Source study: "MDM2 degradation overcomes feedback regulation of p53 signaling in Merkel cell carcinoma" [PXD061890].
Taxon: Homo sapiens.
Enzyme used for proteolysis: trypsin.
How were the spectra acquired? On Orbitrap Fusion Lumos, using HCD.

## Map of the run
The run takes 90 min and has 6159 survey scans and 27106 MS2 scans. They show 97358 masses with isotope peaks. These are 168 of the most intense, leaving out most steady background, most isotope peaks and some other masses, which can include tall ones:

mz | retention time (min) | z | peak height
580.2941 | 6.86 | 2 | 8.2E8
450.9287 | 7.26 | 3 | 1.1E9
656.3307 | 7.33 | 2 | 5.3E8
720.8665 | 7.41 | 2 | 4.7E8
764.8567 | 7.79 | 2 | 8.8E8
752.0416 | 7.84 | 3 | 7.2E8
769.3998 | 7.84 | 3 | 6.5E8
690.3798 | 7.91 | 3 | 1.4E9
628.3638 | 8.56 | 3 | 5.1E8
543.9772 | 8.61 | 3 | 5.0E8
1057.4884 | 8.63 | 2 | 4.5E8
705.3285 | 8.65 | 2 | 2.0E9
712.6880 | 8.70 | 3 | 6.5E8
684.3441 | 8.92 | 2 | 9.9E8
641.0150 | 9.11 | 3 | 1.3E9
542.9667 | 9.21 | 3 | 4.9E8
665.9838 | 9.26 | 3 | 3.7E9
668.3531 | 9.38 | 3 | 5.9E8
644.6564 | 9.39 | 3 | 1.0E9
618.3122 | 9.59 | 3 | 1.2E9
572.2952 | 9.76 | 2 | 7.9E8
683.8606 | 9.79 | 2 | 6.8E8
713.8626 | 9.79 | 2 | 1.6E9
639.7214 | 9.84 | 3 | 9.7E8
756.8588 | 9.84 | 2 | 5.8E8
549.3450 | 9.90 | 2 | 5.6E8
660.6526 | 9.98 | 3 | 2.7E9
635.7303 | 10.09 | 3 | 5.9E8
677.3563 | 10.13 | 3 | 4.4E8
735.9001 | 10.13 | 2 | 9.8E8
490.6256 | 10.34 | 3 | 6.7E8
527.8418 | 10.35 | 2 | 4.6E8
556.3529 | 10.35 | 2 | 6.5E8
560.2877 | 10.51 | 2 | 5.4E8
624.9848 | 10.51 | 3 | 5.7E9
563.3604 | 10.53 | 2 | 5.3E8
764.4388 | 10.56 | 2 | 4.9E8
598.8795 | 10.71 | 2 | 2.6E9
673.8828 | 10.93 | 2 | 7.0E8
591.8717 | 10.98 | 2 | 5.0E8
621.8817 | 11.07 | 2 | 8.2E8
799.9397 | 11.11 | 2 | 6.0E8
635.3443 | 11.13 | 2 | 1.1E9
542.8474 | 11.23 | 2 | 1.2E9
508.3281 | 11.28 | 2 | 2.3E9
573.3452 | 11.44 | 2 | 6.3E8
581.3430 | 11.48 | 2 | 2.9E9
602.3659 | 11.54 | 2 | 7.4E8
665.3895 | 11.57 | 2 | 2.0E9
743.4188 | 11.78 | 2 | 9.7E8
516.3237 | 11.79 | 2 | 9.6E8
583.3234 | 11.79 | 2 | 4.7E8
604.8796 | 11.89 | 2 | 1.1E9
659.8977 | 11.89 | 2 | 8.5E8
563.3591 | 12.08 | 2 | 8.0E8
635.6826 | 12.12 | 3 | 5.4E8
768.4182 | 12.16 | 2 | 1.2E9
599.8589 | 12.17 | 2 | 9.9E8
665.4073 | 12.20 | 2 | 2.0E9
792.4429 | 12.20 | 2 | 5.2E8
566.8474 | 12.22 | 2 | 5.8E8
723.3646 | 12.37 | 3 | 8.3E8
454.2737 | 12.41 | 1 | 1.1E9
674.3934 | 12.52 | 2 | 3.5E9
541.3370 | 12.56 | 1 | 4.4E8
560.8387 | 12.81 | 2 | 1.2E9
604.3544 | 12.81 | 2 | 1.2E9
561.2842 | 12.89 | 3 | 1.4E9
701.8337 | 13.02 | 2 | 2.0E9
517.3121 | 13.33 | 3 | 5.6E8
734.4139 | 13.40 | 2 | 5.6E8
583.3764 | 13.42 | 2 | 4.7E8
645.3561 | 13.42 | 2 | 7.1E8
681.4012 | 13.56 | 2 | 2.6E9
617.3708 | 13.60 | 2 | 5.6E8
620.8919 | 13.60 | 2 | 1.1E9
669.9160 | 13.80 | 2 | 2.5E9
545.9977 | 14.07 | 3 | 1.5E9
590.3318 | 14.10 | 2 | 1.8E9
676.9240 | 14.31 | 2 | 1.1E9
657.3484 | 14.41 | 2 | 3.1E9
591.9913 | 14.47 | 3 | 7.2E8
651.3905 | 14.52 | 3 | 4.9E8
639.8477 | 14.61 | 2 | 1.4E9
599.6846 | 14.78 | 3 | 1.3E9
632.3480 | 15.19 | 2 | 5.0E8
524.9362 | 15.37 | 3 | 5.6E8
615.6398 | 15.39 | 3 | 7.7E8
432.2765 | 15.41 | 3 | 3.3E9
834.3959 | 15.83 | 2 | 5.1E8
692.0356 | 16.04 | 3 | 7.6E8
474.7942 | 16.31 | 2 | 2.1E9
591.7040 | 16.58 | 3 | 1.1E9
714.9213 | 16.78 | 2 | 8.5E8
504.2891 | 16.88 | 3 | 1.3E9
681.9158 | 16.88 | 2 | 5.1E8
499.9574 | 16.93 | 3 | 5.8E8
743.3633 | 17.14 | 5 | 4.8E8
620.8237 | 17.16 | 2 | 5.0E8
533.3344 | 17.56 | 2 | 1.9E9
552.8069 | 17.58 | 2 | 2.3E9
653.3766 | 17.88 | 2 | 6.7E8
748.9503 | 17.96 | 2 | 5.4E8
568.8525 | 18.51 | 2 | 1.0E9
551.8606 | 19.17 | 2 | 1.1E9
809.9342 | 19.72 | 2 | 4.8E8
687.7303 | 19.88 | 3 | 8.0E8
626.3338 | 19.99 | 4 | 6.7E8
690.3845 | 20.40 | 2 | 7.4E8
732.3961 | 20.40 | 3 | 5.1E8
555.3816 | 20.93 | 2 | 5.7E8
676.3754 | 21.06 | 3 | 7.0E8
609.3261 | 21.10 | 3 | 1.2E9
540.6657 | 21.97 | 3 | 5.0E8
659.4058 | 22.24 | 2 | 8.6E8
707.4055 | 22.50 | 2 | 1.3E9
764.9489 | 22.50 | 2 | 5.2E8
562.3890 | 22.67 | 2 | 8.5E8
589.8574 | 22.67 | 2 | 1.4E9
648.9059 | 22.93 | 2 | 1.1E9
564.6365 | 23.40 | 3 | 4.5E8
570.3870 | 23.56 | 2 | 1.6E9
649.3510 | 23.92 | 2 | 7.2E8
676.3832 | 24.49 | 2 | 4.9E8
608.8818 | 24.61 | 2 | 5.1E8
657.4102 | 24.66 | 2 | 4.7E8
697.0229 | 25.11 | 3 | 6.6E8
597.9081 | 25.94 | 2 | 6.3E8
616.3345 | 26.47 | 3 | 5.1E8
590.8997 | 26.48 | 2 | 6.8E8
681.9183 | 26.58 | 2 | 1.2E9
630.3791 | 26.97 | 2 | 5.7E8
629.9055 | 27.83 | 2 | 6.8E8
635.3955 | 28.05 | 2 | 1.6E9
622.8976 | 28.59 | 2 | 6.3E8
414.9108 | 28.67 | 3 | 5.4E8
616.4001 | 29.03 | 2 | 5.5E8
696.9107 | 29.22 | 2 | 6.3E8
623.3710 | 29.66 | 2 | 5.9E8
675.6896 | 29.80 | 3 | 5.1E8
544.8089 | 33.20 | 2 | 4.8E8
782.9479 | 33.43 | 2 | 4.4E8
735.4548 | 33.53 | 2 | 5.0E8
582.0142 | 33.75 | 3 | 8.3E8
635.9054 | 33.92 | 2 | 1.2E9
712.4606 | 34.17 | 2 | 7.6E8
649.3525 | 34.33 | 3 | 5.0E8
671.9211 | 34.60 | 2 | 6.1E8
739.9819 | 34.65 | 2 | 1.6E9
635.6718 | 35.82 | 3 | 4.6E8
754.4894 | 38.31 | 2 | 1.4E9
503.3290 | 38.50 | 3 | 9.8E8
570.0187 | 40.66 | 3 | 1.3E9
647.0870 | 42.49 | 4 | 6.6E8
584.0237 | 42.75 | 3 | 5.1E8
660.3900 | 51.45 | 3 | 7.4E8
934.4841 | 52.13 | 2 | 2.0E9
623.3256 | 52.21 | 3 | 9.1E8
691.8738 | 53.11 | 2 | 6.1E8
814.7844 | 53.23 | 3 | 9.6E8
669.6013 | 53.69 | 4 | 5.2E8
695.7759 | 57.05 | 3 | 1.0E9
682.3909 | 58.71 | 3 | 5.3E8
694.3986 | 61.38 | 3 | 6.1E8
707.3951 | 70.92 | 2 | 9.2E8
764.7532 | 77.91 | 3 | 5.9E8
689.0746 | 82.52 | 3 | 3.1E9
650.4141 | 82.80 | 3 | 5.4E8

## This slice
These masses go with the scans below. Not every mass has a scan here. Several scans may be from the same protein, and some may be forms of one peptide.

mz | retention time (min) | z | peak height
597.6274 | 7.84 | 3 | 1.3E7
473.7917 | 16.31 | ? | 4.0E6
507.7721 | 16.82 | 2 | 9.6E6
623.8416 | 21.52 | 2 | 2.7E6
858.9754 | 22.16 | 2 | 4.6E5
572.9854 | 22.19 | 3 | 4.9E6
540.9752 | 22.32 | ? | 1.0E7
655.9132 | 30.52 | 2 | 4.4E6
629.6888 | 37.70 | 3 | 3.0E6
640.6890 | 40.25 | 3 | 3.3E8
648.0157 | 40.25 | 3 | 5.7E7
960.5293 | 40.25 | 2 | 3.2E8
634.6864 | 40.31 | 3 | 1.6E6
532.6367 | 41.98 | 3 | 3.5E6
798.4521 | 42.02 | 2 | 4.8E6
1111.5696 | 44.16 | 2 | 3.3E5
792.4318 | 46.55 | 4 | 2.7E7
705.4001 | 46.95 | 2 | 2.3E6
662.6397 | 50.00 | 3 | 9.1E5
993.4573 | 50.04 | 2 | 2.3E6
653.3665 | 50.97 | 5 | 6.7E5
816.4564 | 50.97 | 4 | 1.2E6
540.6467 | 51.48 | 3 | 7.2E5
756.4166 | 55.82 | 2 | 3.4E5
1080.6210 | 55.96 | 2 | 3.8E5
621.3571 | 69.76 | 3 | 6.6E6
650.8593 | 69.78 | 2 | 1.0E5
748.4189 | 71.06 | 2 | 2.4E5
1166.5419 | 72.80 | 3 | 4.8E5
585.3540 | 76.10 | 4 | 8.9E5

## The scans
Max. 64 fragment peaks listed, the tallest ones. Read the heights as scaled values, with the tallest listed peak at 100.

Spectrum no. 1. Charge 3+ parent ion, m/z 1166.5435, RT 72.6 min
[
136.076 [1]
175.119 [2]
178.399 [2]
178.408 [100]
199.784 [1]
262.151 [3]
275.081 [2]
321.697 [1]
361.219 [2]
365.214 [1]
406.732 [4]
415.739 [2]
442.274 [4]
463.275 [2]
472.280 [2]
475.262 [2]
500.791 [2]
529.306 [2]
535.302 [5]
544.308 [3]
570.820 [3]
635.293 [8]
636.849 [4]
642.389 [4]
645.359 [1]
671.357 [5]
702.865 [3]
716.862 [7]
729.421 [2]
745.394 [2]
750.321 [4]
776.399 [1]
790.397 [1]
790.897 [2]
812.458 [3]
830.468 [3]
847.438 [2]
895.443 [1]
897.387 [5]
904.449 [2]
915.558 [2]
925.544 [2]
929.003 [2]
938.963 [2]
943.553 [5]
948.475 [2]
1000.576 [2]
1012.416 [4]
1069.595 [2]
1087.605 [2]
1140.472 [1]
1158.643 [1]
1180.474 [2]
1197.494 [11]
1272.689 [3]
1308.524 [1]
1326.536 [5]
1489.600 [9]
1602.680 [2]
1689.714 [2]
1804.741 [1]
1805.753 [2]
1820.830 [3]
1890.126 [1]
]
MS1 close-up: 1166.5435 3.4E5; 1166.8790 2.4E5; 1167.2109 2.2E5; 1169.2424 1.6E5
Fragment annotation:
immonium Y 136.08
y1 175.12
y2 262.15
internal NC[Carbamidomethyl] 275.08
b3++ 321.70
y3 361.22
b4++ 365.21
b5-H2O++ 406.73
b5++ 415.74
b1 442.27
b6-H2O++ 463.28
b6++ 472.28
y4 475.26
b7++ 500.79
b2 529.31
b8-H2O++ 535.30
b8++ 544.31
b9-H2O++ 570.82
y5 635.29
b10++ 636.85
b3 642.39
b11++ 716.86
b4 729.42
y6 750.32
b12++ 790.40
b12++ isotope 790.90
b5-H2O 812.46
b5 830.47
b14-H2O++ 895.44
y7 897.39
b14++ 904.45
a6 915.56
b6-H2O 925.54
b15-H2O++ 938.96
b6 943.55
b7 1000.58
y8 1012.42
b8-H2O 1069.60
b8 1087.61
y9 1140.47
b9 1158.64
y10-NH3 1180.47
y10 1197.49
b10 1272.69
y11-H2O 1308.52
y11 1326.54
y12 1489.60
y13 1602.68
y14 1689.71
y15 1804.74
y15 isotope 1805.75
Assignment: [TMTpro]-HSLSTLGSANC[Carbamidomethyl]FLDSLYEGQDFDC[Carbamidomethyl]NVSR as its M+1 isotope
Confidence in the match: almost certain, 99%
Other contenders: -
Protein: Heat shock 70 kDa protein 14 (HSPA14, Q0VDF9)

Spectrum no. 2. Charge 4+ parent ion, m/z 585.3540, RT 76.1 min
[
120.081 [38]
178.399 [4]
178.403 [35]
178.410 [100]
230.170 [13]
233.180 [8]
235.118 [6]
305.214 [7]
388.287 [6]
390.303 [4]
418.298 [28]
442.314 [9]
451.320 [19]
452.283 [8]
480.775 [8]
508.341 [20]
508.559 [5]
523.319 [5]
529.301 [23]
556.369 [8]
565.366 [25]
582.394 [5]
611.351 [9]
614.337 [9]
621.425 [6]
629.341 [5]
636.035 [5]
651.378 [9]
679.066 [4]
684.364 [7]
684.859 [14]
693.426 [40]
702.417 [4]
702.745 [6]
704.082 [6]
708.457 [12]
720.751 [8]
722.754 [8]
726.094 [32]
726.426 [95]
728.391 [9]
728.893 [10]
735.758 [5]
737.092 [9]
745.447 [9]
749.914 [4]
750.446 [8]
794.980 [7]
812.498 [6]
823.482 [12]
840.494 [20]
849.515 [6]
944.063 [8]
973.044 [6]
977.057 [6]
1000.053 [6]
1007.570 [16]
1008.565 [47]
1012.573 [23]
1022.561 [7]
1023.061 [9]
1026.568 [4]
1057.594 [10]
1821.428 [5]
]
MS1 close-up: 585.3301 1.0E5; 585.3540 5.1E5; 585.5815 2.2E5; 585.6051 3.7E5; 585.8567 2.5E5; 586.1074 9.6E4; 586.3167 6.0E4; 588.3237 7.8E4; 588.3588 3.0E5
Fragment annotation:
immonium F 120.08
intact tag 305.21
y2++ 442.31
y1 451.32
b1 452.28
b2 523.32
y4++ 556.37
b3 651.38
y7++ 745.45
b4 750.45
y8++ 794.98
b5 849.52
y11++ 944.06
Assignment: [TMTpro]-FAQVVLQDLDK[TMTpro]K[TMTpro] with a sodium ion in place of a proton (+21.982 Da); the site is not settled
Confidence in the match: about even, 40%
Other contenders: -
Protein: Heat shock 70 kDa protein 14 (HSPA14, Q0VDF9), if the peptide is right

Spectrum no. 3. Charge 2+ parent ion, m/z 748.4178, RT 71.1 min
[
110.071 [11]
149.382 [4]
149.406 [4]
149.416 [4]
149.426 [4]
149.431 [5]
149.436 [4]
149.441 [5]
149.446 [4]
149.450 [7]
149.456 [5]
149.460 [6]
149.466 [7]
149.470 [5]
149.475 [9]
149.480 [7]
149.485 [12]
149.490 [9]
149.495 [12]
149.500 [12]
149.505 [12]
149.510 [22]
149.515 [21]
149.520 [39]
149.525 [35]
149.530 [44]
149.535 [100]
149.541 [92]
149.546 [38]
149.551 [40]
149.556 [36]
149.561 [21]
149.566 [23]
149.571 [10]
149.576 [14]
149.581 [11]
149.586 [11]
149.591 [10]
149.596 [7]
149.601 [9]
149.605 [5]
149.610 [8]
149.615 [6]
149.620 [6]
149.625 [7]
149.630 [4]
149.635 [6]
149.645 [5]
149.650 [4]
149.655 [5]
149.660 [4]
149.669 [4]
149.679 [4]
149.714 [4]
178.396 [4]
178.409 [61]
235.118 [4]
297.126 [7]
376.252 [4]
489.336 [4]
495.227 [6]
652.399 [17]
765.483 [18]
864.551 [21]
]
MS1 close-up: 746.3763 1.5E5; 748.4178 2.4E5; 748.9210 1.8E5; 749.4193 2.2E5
Fragment annotation:
immonium H 110.07
y2 297.13
b1 376.25
b2 489.34
y4 495.23
b3 652.40
b4 765.48
b5 864.55
Assignment: [TMTpro]-ALYIVHPTMF
Confidence in the match: more likely than not, 70%
Other contenders: -
Protein: Rho GTPase-activating protein 1 (ARHGAP1, Q07960), if the peptide is right

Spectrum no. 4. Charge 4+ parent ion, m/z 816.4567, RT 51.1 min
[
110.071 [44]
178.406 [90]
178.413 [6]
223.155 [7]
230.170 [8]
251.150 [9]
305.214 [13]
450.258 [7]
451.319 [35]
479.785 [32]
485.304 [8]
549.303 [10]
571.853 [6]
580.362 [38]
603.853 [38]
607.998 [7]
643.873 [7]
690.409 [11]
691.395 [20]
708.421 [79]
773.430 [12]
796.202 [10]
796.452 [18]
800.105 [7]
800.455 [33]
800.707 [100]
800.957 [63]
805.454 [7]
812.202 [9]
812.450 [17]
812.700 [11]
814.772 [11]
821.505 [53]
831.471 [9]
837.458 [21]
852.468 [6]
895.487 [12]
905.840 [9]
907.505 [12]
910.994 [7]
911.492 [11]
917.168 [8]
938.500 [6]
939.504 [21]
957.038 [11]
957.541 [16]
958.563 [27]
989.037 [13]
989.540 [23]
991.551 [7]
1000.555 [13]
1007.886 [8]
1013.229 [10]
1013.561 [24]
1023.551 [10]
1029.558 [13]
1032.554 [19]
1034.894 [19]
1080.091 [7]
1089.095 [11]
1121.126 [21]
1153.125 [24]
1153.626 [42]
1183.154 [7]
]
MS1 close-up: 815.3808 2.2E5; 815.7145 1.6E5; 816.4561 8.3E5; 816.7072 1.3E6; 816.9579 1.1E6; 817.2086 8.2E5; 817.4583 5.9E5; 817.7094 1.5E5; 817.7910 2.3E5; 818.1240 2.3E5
Fragment annotation:
immonium H 110.07
internal HL-CO 223.16
internal HL 251.15
intact tag 305.21
b5++ 450.26
y1 451.32
y5++ 479.79
b2-CH4SO 485.30
b2 549.30
y2 580.36
b8++ 603.85
y8++ 643.87
y3-H2O 690.41
y3-NH3 691.40
y3 708.42
b11++ 773.43
precursor-CH4SO++++ 800.46
precursor-CH4SO++++ isotope 800.71
precursor-CH4SO++++ 2nd isotope 800.96
precursor-NH3++++ 812.20
precursor-NH3++++ isotope 812.45
precursor-NH3++++ 2nd isotope 812.70
b19+++ 814.77
y4 821.51
b12++ 837.46
b20+++ 852.47
b13++ 910.99
b13++ isotope 911.49
b14++ 939.50
y5 958.56
b15++ 989.04
b15++ isotope 989.54
b16-H2O++ 1023.55
b16++ 1032.55
b17-H2O++ 1080.09
b17++ 1089.10
b18++ 1153.13
b18++ isotope 1153.63
Assignment: [TMTpro]-PM[Oxidation]PPRPPLPNQQFGVSLQHLQEK[TMTpro]
Confidence in the match: highly likely, 95%
Other contenders: -
Protein: Rho GTPase-activating protein 1 (ARHGAP1, Q07960)

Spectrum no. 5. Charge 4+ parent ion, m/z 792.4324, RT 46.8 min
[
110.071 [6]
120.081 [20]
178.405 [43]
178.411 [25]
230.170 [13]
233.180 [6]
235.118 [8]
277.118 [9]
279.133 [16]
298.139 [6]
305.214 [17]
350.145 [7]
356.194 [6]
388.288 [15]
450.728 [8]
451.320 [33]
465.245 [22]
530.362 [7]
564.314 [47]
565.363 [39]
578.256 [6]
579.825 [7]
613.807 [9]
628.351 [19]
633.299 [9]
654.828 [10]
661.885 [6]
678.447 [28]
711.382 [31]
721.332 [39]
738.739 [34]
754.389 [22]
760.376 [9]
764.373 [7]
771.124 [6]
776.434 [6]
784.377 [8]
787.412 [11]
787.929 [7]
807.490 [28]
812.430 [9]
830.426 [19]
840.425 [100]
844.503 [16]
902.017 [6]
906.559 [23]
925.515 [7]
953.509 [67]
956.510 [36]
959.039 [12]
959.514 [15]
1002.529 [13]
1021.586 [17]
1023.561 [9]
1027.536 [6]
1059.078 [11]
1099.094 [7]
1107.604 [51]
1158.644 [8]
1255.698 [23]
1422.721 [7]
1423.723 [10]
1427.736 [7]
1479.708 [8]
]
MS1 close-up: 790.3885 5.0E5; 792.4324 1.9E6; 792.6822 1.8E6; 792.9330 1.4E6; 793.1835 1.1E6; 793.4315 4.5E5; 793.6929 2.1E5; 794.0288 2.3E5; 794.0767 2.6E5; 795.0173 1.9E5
Fragment annotation:
immonium H 110.07
immonium F 120.08
internal PH 235.12
internal FE 277.12
internal PAE 298.14
intact tag 305.21
internal PHD 350.15
y1 451.32
b1 465.25
internal K[TMTpro]P 530.36
b2 564.31
y2 565.36
internal PHDVE 578.26
y7++ 579.83
y8++ 628.35
y3 678.45
b3 711.38
y14+++ 738.74
b14+++ 754.39
y15+++ 776.43
b15+++ 787.41
precursor-H2O++++ 787.93
y4 807.49
a4 812.43
b16+++ 830.43
b4 840.43
y9++ 844.50
y10++ 902.02
y5 906.56
a5 925.52
b5 953.51
b11++ 956.51
y11++ 959.04
internal PAENDK[TMTpro] 959.51
y6 1021.59
y12++ 1023.56
y13++ 1059.08
y14-NH3++ 1099.09
y14++ 1107.60
y7 1158.64
y8 1255.70
b10 1479.71
Assignment: [TMTpro]-C[Carbamidomethyl]VFELPAENDK[TMTpro]PHDVEINK[TMTpro]
Confidence in the match: almost certain, 99%
Other contenders: -
Protein: Vesicle-associated membrane protein-associated protein B/C (VAPB, O95292)

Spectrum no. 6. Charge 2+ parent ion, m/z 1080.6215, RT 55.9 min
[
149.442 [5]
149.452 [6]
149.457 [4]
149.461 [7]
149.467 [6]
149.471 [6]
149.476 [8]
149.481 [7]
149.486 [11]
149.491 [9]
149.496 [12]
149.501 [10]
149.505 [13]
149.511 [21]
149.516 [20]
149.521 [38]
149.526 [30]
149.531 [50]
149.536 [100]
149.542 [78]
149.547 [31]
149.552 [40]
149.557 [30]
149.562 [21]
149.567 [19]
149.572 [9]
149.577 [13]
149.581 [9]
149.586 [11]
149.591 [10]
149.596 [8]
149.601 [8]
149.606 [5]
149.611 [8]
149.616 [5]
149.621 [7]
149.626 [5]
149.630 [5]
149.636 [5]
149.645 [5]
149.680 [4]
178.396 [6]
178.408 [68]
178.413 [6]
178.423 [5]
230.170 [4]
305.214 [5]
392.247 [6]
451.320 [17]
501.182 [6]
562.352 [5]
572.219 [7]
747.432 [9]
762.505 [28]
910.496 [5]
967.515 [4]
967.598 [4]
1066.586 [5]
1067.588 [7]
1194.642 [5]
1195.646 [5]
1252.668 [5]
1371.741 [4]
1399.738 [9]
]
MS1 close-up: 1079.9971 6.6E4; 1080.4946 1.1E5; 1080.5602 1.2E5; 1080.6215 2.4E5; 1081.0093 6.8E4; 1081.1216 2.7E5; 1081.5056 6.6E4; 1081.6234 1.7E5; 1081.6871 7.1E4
Fragment annotation:
intact tag 305.21
b1 392.25
y1 451.32
b3 562.35
b5 747.43
y4 762.51
b6 910.50
b7 967.52
b8 1066.59
b9 1194.64
b9 isotope 1195.65
Assignment: [TMTpro]-SLGGQYGVQGFPTIK[TMTpro]
Confidence in the match: highly likely, 90%
Other contenders: -
Protein: Protein disulfide-isomerase A6 (PDIA6, Q15084)

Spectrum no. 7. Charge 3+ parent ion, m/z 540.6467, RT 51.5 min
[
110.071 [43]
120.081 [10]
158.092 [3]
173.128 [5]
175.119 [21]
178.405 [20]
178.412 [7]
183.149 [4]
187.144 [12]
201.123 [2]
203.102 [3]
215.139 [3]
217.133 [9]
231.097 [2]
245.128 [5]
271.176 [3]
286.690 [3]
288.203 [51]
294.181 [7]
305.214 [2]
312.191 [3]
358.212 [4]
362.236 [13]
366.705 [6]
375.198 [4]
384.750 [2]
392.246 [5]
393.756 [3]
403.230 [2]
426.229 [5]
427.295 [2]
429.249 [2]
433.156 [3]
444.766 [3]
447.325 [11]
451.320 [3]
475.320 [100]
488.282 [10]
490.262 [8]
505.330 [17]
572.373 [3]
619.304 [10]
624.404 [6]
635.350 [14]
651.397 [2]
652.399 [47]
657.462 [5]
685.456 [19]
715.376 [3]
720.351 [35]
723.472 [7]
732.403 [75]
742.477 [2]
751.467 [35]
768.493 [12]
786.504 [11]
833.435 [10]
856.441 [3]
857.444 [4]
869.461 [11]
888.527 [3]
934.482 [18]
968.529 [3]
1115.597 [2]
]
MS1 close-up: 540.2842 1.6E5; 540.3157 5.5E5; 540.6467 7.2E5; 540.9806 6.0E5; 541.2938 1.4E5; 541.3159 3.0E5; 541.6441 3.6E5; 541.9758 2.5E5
Fragment annotation:
immonium H 110.07
immonium F 120.08
y1-NH3 158.09
y1 175.12
internal PF-CO 217.13
internal PF 245.13
intact tag 305.21
internal PFL 358.21
y6++ 366.71
y3 375.20
b1 392.25
y7-H2O++ 426.23
internal PFLA 429.25
b5++ 444.77
y4 488.28
b2 505.33
a3 624.40
y5 635.35
b3 652.40
y6-NH3 715.38
a4 723.47
y6 732.40
b4 751.47
y7 869.46
b5 888.53
y8 968.53
y9 1115.60
Assignment: [TMTpro]-SLFVHPFLAER
Confidence in the match: almost certain, 99%
Other contenders: -
Protein: Ubiquitin conjugation factor E4 A (UBE4A, Q14139)

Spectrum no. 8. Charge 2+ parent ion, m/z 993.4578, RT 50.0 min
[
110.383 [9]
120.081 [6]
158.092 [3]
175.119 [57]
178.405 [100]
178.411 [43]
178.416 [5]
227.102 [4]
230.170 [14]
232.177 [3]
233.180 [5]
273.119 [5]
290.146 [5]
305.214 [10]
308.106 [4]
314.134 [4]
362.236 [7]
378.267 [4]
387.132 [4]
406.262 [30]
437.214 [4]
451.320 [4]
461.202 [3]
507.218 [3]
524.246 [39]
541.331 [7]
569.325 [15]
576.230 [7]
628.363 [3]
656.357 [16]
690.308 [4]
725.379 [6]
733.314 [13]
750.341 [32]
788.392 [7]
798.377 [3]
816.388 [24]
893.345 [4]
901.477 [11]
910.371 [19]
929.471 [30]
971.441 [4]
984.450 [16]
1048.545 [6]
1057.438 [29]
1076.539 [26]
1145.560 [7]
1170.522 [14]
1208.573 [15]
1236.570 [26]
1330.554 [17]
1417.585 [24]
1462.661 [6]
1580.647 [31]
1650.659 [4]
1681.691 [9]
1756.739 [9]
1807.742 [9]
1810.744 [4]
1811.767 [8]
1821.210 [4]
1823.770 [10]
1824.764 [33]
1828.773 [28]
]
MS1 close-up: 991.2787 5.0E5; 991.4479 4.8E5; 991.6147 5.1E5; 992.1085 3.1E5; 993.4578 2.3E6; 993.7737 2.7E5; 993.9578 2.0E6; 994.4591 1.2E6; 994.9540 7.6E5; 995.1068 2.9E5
Fragment annotation:
immonium F 120.08
y1-NH3 158.09
y1 175.12
internal PE 227.10
y2-NH3 273.12
y2 290.15
intact tag 305.21
internal FC[Carbamidomethyl] 308.11
internal PES 314.13
a1 378.27
internal C[Carbamidomethyl]PE 387.13
b1 406.26
y3 437.21
internal PESF 461.20
y4-NH3 507.22
y4 524.25
a2 541.33
b2 569.33
internal PESFD 576.23
a3 628.36
b3 656.36
y6-NH3 733.31
y6 750.34
a4 788.39
b4-H2O 798.38
b4 816.39
y7-NH3 893.35
a5 901.48
y7 910.37
b5 929.47
precursor-H2O++ 984.45
a6 1048.55
y8 1057.44
b6 1076.54
y9 1170.52
a7 1208.57
b7 1236.57
y10 1330.55
y11 1417.59
b9 1462.66
y12 1580.65
Assignment: [TMTpro]-TYSC[Carbamidomethyl]IFC[Carbamidomethyl]PESFDR
Confidence in the match: almost certain, 99%
Other contenders: -
Protein: PR domain zinc finger protein 10 (PRDM10, Q9NQV6)

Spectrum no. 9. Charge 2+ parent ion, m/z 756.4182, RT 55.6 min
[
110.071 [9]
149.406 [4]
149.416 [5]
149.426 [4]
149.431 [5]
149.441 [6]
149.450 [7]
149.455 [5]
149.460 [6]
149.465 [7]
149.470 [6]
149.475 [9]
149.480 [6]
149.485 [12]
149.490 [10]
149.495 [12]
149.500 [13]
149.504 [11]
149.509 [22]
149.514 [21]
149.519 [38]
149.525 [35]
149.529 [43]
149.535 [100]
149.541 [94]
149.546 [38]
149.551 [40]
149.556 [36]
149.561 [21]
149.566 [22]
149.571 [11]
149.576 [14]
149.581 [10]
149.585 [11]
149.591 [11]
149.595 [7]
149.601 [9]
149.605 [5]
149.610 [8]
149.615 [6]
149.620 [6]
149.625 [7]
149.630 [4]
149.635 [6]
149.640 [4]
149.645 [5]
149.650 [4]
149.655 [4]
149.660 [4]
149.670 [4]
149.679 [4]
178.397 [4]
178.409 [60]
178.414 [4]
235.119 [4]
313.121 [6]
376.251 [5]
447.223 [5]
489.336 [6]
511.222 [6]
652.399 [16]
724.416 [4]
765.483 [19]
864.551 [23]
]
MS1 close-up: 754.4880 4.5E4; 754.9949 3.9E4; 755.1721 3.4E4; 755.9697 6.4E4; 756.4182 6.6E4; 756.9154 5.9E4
Fragment annotation:
immonium H 110.07
y2 313.12
b1 376.25
y4-CH4SO 447.22
b2 489.34
y4 511.22
b3 652.40
precursor-CH4SO++ 724.42
b4 765.48
b5 864.55
Assignment: [TMTpro]-ALYIVHPTM[Oxidation]F
Confidence in the match: more likely than not, 70%
Other contenders: -
Protein: Rho GTPase-activating protein 1 (ARHGAP1, Q07960), if the peptide is right

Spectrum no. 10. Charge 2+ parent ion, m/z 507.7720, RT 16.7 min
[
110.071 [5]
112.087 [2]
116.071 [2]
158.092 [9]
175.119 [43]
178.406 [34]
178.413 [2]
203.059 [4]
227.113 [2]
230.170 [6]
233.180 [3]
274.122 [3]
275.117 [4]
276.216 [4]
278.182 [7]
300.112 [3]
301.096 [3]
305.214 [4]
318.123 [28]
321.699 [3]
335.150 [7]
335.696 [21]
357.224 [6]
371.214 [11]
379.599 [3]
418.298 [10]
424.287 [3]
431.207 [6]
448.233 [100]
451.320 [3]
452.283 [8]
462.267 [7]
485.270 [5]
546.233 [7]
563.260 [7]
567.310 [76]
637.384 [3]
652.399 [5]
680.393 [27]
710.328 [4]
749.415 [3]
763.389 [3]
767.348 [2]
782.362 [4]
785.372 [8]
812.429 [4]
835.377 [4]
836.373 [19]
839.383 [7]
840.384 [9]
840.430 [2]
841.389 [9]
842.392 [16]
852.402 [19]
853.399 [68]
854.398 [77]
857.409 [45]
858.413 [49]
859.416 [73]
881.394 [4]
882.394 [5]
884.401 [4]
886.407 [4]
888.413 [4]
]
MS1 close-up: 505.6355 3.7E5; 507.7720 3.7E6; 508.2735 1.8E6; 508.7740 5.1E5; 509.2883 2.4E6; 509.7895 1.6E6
Fragment annotation: no ion series assigned
Assignment: no peptide assigned

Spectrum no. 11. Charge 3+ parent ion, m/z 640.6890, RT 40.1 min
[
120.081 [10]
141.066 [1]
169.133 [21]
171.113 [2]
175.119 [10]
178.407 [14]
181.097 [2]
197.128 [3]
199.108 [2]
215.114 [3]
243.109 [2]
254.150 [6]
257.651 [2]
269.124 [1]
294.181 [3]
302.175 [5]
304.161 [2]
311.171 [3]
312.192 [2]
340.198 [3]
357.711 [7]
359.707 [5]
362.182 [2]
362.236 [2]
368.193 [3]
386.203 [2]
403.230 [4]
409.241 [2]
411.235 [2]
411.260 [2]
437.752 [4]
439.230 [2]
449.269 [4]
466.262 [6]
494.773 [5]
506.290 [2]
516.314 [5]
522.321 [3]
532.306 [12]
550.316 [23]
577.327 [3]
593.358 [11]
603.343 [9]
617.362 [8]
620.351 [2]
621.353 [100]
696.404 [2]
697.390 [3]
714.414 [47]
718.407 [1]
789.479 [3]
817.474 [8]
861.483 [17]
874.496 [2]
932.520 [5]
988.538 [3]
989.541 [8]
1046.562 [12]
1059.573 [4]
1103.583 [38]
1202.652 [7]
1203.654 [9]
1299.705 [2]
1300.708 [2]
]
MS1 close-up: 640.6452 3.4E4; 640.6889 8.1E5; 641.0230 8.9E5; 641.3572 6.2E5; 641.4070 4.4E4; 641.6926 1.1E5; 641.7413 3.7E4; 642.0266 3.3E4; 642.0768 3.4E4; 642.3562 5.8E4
Fragment annotation:
immonium F 120.08
internal PV-CO 169.13
internal PT-CO 171.11
y1 175.12
internal PT-H2O 181.10
internal PV 197.13
internal PT 199.11
internal GGGA 243.11
internal PVG 254.15
internal PTI-H2O 294.18
y2 304.16
internal PVGG 311.17
internal PTI 312.19
y6++ 357.71
b1 362.24
internal PVGGG 368.19
y3-NH3 386.20
y3 403.23
internal PTIV 411.26
internal PVGGGA 439.23
b2 449.27
y4 516.31
a3 522.32
b3-H2O 532.31
b3 550.32
a4 593.36
b4-H2O 603.34
y5 617.36
b4 621.35
y6-H2O 696.40
y6-NH3 697.39
y6 714.41
b5 718.41
a6 789.48
b6 817.47
y7 861.48
b7 874.50
y8 932.52
b9 988.54
y9 989.54
y10 1046.56
b10 1059.57
y11 1103.58
y12 1202.65
y12 isotope 1203.65
y13 1299.71
y13 isotope 1300.71
Assignment: [TMTpro]-GSTAPVGGGAFPTIVER
Confidence in the match: almost certain, 99%
Other contenders: -
Protein: Protein disulfide-isomerase A6 (PDIA6, Q15084)

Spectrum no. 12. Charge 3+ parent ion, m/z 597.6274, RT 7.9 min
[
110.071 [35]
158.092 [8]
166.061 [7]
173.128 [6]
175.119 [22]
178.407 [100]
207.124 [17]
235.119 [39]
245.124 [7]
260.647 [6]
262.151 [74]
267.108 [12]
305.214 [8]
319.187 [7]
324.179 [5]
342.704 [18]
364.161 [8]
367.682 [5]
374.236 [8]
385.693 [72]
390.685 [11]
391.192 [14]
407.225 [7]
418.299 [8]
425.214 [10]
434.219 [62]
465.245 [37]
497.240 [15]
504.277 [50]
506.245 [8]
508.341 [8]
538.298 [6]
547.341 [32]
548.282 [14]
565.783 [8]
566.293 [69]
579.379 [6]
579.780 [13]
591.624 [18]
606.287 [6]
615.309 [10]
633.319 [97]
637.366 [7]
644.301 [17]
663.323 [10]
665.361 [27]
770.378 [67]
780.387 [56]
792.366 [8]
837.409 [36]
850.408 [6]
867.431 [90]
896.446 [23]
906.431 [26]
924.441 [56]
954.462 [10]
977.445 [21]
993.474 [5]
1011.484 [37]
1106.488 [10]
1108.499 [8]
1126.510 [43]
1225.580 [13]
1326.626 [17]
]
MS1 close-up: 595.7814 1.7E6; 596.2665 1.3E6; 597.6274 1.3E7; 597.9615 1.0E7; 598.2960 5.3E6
Fragment annotation:
immonium H 110.07
y1-NH3 158.09
y1 175.12
internal PH-CO 207.12
internal PH 235.12
y2-NH3 245.12
y2 262.15
internal HE 267.11
intact tag 305.21
internal PHE 364.16
y6++ 385.69
y3 391.19
y7-H2O++ 425.21
y7++ 434.22
b1 465.25
y9-H2O++ 497.24
y4 504.28
y9++ 506.25
a2 538.30
b2-H2O 548.28
b2 566.29
b8++ 579.78
precursor-H2O+++ 591.62
internal PHELE 606.29
y5-H2O 615.31
y5 633.32
a3 637.37
b9++ 644.30
b3 665.36
y6 770.38
b4 780.39
b5 837.41
y7-NH3 850.41
y7 867.43
a6 896.45
b6-H2O 906.43
b6 924.44
y8 954.46
y9-H2O 993.47
y9 1011.48
y10-H2O 1108.50
y10 1126.51
y11 1225.58
y12 1326.63
Assignment: [TMTpro]-C[Carbamidomethyl]TVDGSPHELESR
Confidence in the match: almost certain, 99%
Other contenders: -
Protein: Striatin-4 (STRN4, Q9NRL3)

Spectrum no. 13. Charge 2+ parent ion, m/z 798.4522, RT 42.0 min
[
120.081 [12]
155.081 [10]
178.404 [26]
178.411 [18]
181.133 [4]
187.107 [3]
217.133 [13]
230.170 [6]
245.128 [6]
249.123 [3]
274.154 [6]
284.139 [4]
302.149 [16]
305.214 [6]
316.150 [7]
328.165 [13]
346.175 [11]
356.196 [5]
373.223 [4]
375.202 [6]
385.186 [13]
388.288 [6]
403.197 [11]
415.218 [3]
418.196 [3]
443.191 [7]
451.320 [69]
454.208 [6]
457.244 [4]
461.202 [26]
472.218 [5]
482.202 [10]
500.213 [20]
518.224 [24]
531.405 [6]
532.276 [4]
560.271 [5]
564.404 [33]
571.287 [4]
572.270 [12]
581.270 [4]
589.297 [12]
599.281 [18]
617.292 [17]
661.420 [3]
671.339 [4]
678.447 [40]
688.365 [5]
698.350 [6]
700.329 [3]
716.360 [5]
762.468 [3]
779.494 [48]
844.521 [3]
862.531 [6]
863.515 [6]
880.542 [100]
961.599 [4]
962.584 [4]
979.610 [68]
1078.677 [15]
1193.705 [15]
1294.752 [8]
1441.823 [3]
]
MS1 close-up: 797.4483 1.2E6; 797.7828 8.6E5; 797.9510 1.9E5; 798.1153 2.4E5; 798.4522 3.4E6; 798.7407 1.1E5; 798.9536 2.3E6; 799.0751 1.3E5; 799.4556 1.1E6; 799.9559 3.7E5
Fragment annotation:
immonium F 120.08
b2 155.08
internal PF-CO 217.13
internal PF 245.13
internal FT 249.12
a3 274.15
b3-H2O 284.14
b3 302.15
intact tag 305.21
internal TDV 316.15
internal PFT-H2O 328.17
internal PFT 346.18
a4 375.20
b4-H2O 385.19
b4 403.20
internal TDVV 415.22
y1 451.32
internal PFTD 461.20
b5-H2O 500.21
b5 518.22
internal PFTDV 560.27
y2 564.40
a6 589.30
b6-H2O 599.28
b6 617.29
y3-NH3 661.42
y3 678.45
a7 688.37
b7-H2O 698.35
b7 716.36
y4-NH3 762.47
y4 779.49
y5-H2O 862.53
y5-NH3 863.52
y5 880.54
y6-H2O 961.60
y6-NH3 962.58
y6 979.61
y7 1078.68
y8 1193.71
y9 1294.75
y10 1441.82
Assignment: GPFTDVVTTNLK[TMTpro]
Confidence in the match: almost certain, 99%
Other contenders: -
Protein: Vesicle-associated membrane protein-associated protein B/C (VAPB, O95292) (or a close relative)

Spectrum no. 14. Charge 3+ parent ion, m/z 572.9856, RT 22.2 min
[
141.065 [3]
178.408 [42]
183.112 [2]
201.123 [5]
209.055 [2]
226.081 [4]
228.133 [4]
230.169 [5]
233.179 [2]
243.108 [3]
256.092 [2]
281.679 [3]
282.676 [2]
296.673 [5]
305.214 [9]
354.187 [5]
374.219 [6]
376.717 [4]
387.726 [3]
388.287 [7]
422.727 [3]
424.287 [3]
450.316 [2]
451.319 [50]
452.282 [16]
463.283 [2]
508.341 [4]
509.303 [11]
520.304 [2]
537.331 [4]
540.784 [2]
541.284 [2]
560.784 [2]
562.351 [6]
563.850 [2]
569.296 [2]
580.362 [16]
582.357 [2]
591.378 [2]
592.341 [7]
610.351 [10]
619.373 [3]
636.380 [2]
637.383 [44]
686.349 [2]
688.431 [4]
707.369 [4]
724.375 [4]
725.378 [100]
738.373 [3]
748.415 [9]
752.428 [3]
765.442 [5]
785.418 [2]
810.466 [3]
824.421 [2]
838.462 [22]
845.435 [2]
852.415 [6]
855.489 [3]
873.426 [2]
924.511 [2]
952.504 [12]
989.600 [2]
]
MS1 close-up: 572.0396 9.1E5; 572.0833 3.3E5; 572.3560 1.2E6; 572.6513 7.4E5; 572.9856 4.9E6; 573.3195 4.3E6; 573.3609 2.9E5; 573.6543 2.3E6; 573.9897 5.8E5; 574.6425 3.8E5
Fragment annotation:
internal LN 228.13
internal NQ 243.11
y2-H2O++ 281.68
intact tag 305.21
y4-H2O++ 374.22
a1 424.29
y1 451.32
b1 452.28
b2 509.30
y2-H2O 562.35
y2 580.36
a3 582.36
b3-H2O 592.34
b3 610.35
y3-H2O 619.37
y3 637.38
b4-H2O 707.37
b4 725.38
y4-NH3 748.42
y4 765.44
a5 810.47
b5 838.46
a6 924.51
b6 952.50
Assignment: [TMTpro]-FGTDLNQGEK[TMTpro]
Confidence in the match: almost certain, 99%
Other contenders: -
Protein: Striatin-4 (STRN4, Q9NRL3)

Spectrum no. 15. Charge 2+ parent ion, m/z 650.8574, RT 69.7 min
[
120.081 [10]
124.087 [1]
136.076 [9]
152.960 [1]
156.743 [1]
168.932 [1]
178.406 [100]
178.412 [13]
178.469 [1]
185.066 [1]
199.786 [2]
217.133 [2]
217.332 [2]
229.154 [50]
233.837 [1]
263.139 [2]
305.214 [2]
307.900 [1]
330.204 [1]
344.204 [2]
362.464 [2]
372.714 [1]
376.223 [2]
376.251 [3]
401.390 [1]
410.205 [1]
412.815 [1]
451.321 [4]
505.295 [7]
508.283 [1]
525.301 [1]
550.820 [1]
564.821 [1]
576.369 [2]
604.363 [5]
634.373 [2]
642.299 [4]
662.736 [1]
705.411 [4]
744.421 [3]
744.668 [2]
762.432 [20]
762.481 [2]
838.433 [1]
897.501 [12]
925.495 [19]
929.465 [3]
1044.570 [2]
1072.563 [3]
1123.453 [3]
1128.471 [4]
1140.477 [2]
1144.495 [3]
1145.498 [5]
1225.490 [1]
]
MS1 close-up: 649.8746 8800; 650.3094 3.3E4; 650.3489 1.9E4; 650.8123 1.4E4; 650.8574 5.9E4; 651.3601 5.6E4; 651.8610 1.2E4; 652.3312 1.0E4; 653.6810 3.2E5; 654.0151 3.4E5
Fragment annotation:
immonium F 120.08
immonium Y 136.08
y2 229.15
intact tag 305.21
y3 376.22
b1 376.25
b2 505.30
a3 576.37
b3 604.36
b4 705.41
b5-H2O 744.42
b5 762.43
a6 897.50
b6 925.50
a7 1044.57
b7 1072.56
Assignment: [TMTpro]-AEVTGYFPL
Confidence in the match: almost certain, 99%
Other contenders: -
Protein: Lysosomal alpha-glucosidase (GAA, P10253)

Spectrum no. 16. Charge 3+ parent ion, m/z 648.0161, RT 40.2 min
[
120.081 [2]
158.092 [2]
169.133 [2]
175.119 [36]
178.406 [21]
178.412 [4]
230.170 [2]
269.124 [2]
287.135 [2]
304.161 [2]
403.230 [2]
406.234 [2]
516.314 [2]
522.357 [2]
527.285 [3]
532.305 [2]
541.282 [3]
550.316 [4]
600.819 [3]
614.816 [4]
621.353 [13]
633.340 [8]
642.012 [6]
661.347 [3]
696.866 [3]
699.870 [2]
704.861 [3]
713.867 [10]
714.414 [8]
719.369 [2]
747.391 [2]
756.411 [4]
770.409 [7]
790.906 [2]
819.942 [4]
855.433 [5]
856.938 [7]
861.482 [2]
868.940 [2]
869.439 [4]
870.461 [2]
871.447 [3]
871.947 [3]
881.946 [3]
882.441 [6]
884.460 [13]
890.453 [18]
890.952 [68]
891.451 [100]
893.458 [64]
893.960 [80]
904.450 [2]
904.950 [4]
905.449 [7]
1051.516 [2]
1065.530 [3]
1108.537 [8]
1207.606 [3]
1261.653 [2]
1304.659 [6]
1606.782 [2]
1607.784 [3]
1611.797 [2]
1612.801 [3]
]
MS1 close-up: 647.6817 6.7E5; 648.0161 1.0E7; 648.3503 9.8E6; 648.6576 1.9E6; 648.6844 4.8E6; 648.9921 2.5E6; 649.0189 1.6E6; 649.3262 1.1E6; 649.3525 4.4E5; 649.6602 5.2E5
Fragment annotation: no ion series assigned
Assignment: unidentified

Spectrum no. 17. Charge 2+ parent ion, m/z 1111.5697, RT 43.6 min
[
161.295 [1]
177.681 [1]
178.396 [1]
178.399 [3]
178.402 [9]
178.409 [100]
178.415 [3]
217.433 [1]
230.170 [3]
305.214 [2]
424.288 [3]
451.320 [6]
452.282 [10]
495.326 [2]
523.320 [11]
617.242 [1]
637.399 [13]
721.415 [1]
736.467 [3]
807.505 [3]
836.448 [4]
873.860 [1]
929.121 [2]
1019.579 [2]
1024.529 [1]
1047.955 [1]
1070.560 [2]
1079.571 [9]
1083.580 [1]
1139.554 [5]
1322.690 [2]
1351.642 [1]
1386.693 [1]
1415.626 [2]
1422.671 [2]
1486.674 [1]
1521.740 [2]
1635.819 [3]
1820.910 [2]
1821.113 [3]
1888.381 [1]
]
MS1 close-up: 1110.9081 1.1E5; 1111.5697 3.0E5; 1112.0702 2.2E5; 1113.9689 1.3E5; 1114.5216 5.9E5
Fragment annotation:
intact tag 305.21
a1 424.29
y1 451.32
b1 452.28
a2 495.33
b2 523.32
internal PTDTSD 617.24
y2 637.40
b4 721.42
y3 736.47
y4 807.51
b5 836.45
y6-CH4SO 1019.58
b7 1024.53
precursor-CH4SO++ 1079.57
y6 1083.58
b8 1139.55
y9-CH4SO 1322.69
b10-CH4SO 1351.64
y9 1386.69
b10 1415.63
b11-CH4SO 1422.67
b11 1486.67
b12-CH4SO 1521.74
y12-CH4SO 1635.82
Assignment: [TMTpro]-FAPTDTSDM[Oxidation]EAVWK[TMTpro]
Confidence in the match: almost certain, 99%
Other contenders: -
Protein: Vesicle-associated membrane protein-associated protein B/C (VAPB, O95292)

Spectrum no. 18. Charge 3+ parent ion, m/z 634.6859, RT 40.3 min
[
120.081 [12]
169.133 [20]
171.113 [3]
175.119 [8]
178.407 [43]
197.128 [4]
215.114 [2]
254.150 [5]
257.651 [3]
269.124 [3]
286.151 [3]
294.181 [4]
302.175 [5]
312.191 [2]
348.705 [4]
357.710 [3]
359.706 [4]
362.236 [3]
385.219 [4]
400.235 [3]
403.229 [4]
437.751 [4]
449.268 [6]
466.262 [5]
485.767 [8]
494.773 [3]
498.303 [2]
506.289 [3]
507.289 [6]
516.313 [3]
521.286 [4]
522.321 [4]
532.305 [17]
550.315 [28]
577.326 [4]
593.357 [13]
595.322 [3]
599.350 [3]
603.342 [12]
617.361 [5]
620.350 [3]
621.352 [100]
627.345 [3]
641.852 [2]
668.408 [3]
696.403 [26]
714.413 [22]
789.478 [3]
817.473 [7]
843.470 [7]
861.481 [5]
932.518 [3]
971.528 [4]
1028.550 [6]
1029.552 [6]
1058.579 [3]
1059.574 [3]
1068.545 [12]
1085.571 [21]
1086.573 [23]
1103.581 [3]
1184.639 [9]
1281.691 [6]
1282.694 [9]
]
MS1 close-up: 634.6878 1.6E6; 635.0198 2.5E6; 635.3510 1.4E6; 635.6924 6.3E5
Fragment annotation: no ion series assigned
Assignment: not identified

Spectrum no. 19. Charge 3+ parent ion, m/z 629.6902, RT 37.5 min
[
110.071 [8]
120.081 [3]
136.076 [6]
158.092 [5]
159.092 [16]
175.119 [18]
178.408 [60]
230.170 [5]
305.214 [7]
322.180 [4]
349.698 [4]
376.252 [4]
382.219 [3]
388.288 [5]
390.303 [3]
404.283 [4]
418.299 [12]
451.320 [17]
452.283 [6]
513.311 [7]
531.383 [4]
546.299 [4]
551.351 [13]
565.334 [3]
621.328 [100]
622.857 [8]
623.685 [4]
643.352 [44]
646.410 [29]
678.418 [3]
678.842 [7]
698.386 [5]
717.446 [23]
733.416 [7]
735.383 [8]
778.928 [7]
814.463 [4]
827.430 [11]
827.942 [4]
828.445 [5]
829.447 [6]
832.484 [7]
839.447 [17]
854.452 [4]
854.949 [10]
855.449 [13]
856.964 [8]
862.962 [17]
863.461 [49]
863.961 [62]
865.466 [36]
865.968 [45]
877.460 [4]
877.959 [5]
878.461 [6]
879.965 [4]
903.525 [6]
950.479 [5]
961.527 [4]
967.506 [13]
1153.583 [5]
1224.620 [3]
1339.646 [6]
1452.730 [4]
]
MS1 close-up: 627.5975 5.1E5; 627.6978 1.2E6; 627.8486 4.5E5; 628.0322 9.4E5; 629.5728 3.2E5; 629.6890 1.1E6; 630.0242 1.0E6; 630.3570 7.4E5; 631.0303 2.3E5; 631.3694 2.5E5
Fragment annotation:
y1-NH3 158.09
immonium W 159.09
y1 175.12
intact tag 305.21
y7++ 322.18
internal RPGA 382.22
a1 390.30
b1 418.30
b2 531.38
y6 546.30
y12++ 621.33
b8++ 622.86
precursor-H2O+++ 623.69
y7 643.35
b3 646.41
y13++ 678.84
b4 717.45
y14++ 735.38
b12++ 778.93
y9-NH3 839.45
b5 903.53
y10-NH3 967.51
y11-NH3 1153.58
y12-NH3 1224.62
y13-NH3 1339.65
y14-NH3 1452.73
Assignment: [TMTpro]-LLDAWQGRPGASVGR
Confidence in the match: almost certain, 99%
Other contenders: -
Protein: Myeloid differentiation primary response protein MyD88 (MYD88, Q99836)

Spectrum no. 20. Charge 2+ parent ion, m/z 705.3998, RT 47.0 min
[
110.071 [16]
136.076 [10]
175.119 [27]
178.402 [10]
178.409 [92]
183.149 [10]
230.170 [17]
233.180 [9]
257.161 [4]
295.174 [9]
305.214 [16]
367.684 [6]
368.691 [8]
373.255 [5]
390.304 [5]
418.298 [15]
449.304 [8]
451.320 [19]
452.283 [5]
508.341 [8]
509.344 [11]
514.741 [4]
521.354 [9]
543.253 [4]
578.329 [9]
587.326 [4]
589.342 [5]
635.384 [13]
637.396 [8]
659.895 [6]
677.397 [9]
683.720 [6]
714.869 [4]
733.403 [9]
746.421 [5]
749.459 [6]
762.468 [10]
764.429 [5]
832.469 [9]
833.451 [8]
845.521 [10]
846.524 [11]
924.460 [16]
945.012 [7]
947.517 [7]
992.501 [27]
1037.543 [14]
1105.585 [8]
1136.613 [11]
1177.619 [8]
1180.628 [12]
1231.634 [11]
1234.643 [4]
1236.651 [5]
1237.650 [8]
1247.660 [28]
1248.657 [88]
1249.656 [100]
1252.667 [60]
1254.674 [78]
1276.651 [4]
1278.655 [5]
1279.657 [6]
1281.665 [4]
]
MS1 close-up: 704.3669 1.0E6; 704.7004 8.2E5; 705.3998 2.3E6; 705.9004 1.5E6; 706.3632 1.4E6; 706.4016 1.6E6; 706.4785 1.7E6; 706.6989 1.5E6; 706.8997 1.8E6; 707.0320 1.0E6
Fragment annotation:
y1 175.12
y2-NH3 257.16
intact tag 305.21
y3 373.26
a1 390.30
b1 418.30
b2 578.33
b3 677.40
y6 733.40
b4-H2O 746.42
b4 764.43
y7 832.47
b5 924.46
y8 992.50
b6 1037.54
b7 1136.61
Assignment: [TMTpro]-LC[Carbamidomethyl]VSC[Carbamidomethyl]LVVR
Confidence in the match: almost certain, 99%
Other contenders: -
Protein: Putative Polycomb group protein ASXL2 (ASXL2, Q76L83)

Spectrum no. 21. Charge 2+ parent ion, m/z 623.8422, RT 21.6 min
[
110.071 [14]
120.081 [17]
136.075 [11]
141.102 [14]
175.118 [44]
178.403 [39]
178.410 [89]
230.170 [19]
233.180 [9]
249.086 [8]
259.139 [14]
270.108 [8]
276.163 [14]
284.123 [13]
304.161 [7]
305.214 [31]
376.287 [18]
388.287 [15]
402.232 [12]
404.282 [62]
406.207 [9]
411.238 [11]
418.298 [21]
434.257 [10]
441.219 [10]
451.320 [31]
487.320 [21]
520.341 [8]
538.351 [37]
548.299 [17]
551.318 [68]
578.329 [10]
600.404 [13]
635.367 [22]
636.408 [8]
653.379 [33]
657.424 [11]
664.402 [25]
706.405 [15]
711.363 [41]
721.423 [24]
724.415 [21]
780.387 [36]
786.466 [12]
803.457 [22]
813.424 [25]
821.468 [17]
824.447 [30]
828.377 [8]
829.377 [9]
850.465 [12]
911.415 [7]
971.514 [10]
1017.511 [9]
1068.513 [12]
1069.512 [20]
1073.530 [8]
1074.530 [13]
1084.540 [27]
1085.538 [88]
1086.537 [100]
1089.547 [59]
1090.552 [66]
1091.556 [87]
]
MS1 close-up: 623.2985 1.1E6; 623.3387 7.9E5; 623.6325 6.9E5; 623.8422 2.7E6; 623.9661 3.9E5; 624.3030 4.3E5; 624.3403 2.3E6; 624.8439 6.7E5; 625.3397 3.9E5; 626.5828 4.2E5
Fragment annotation:
immonium F 120.08
immonium Y 136.08
y1 175.12
y2-NH3 259.14
y2 276.16
intact tag 305.21
y3-NH3 406.21
b1 434.26
b2 548.30
b3 711.36
y6 813.42
b4 824.45
b5 971.51
Assignment: [TMTpro]-ENYLFTR
Confidence in the match: almost certain, 99%
Other contenders: -
Protein: Putative Polycomb group protein ASXL2 (ASXL2, Q76L83)

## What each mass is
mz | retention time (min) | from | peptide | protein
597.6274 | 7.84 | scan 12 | [TMTpro]-C[Carbamidomethyl]TVDGSPHELESR | STRN4
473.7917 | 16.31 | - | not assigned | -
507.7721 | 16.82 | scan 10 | not assigned | -
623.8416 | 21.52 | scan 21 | [TMTpro]-ENYLFTR | ASXL2
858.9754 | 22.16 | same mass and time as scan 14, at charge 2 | [TMTpro]-FGTDLNQGEK[TMTpro] | STRN4
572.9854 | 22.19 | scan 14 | [TMTpro]-FGTDLNQGEK[TMTpro] | STRN4
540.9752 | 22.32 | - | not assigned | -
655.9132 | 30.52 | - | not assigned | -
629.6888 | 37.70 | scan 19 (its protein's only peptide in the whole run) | [TMTpro]-LLDAWQGRPGASVGR | MYD88 (rests on one peptide)
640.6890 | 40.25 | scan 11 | [TMTpro]-GSTAPVGGGAFPTIVER | PDIA6
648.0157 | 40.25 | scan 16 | not assigned | -
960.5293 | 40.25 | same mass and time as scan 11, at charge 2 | [TMTpro]-GSTAPVGGGAFPTIVER | PDIA6
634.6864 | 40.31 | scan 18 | not assigned | -
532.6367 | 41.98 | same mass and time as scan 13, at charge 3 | GPFTDVVTTNLK[TMTpro] | VAPB (or a close relative)
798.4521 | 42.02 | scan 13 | GPFTDVVTTNLK[TMTpro] | VAPB (or a close relative)
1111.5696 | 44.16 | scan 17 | [TMTpro]-FAPTDTSDM[Oxidation]EAVWK[TMTpro] | VAPB
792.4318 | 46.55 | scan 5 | [TMTpro]-C[Carbamidomethyl]VFELPAENDK[TMTpro]PHDVEINK[TMTpro] | VAPB
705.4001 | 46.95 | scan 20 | [TMTpro]-LC[Carbamidomethyl]VSC[Carbamidomethyl]LVVR | ASXL2
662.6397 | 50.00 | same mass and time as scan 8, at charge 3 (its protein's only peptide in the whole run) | [TMTpro]-TYSC[Carbamidomethyl]IFC[Carbamidomethyl]PESFDR | PRDM10 (rests on one peptide)
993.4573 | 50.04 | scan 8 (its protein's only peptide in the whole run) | [TMTpro]-TYSC[Carbamidomethyl]IFC[Carbamidomethyl]PESFDR | PRDM10 (rests on one peptide)
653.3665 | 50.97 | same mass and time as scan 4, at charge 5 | [TMTpro]-PM[Oxidation]PPRPPLPNQQFGVSLQHLQEK[TMTpro] | ARHGAP1
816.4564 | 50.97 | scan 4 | [TMTpro]-PM[Oxidation]PPRPPLPNQQFGVSLQHLQEK[TMTpro] | ARHGAP1
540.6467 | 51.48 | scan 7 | [TMTpro]-SLFVHPFLAER | UBE4A
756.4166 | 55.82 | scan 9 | [TMTpro]-ALYIVHPTM[Oxidation]F (uncertain) | ARHGAP1, if the peptide is right
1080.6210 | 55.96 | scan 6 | [TMTpro]-SLGGQYGVQGFPTIK[TMTpro] | PDIA6
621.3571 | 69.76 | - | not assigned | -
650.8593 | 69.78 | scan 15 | [TMTpro]-AEVTGYFPL | GAA
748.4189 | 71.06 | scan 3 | [TMTpro]-ALYIVHPTMF (uncertain) | ARHGAP1, if the peptide is right
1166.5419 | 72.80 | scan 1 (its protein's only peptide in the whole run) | [TMTpro]-HSLSTLGSANC[Carbamidomethyl]FLDSLYEGQDFDC[Carbamidomethyl]NVSR as its M+1 isotope | HSPA14 (rests on one peptide)
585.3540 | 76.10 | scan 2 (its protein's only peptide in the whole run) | [TMTpro]-FAQVVLQDLDK[TMTpro]K[TMTpro], carrying a sodium ion in place of a proton (+21.982 Da) at an undetermined site (only a guess) | HSPA14, if the peptide is right (rests on one peptide)

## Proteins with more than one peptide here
- Scans 5, 13 and 17: 3 peptides of Vesicle-associated membrane protein-associated protein B/C (VAPB, O95292). These scans cover residues 20-31, 94-107 and 121-139 of its 243 residues. 1 of the peptides could also come from a close relative.
- Scans 6 and 11: 2 peptides of Protein disulfide-isomerase A6 (PDIA6, Q15084). These scans cover residues 88-102 and 393-409 of its 440 residues.
- Scans 12 and 14: 2 peptides of Striatin-4 (STRN4, Q9NRL3). These scans cover residues 137-146 and 337-349 of its 753 residues.
- Scans 20 and 21: 2 peptides of Putative Polycomb group protein ASXL2 (ASXL2, Q76L83). These scans cover residues 1246-1252 and 1427-1435 of its 1435 residues.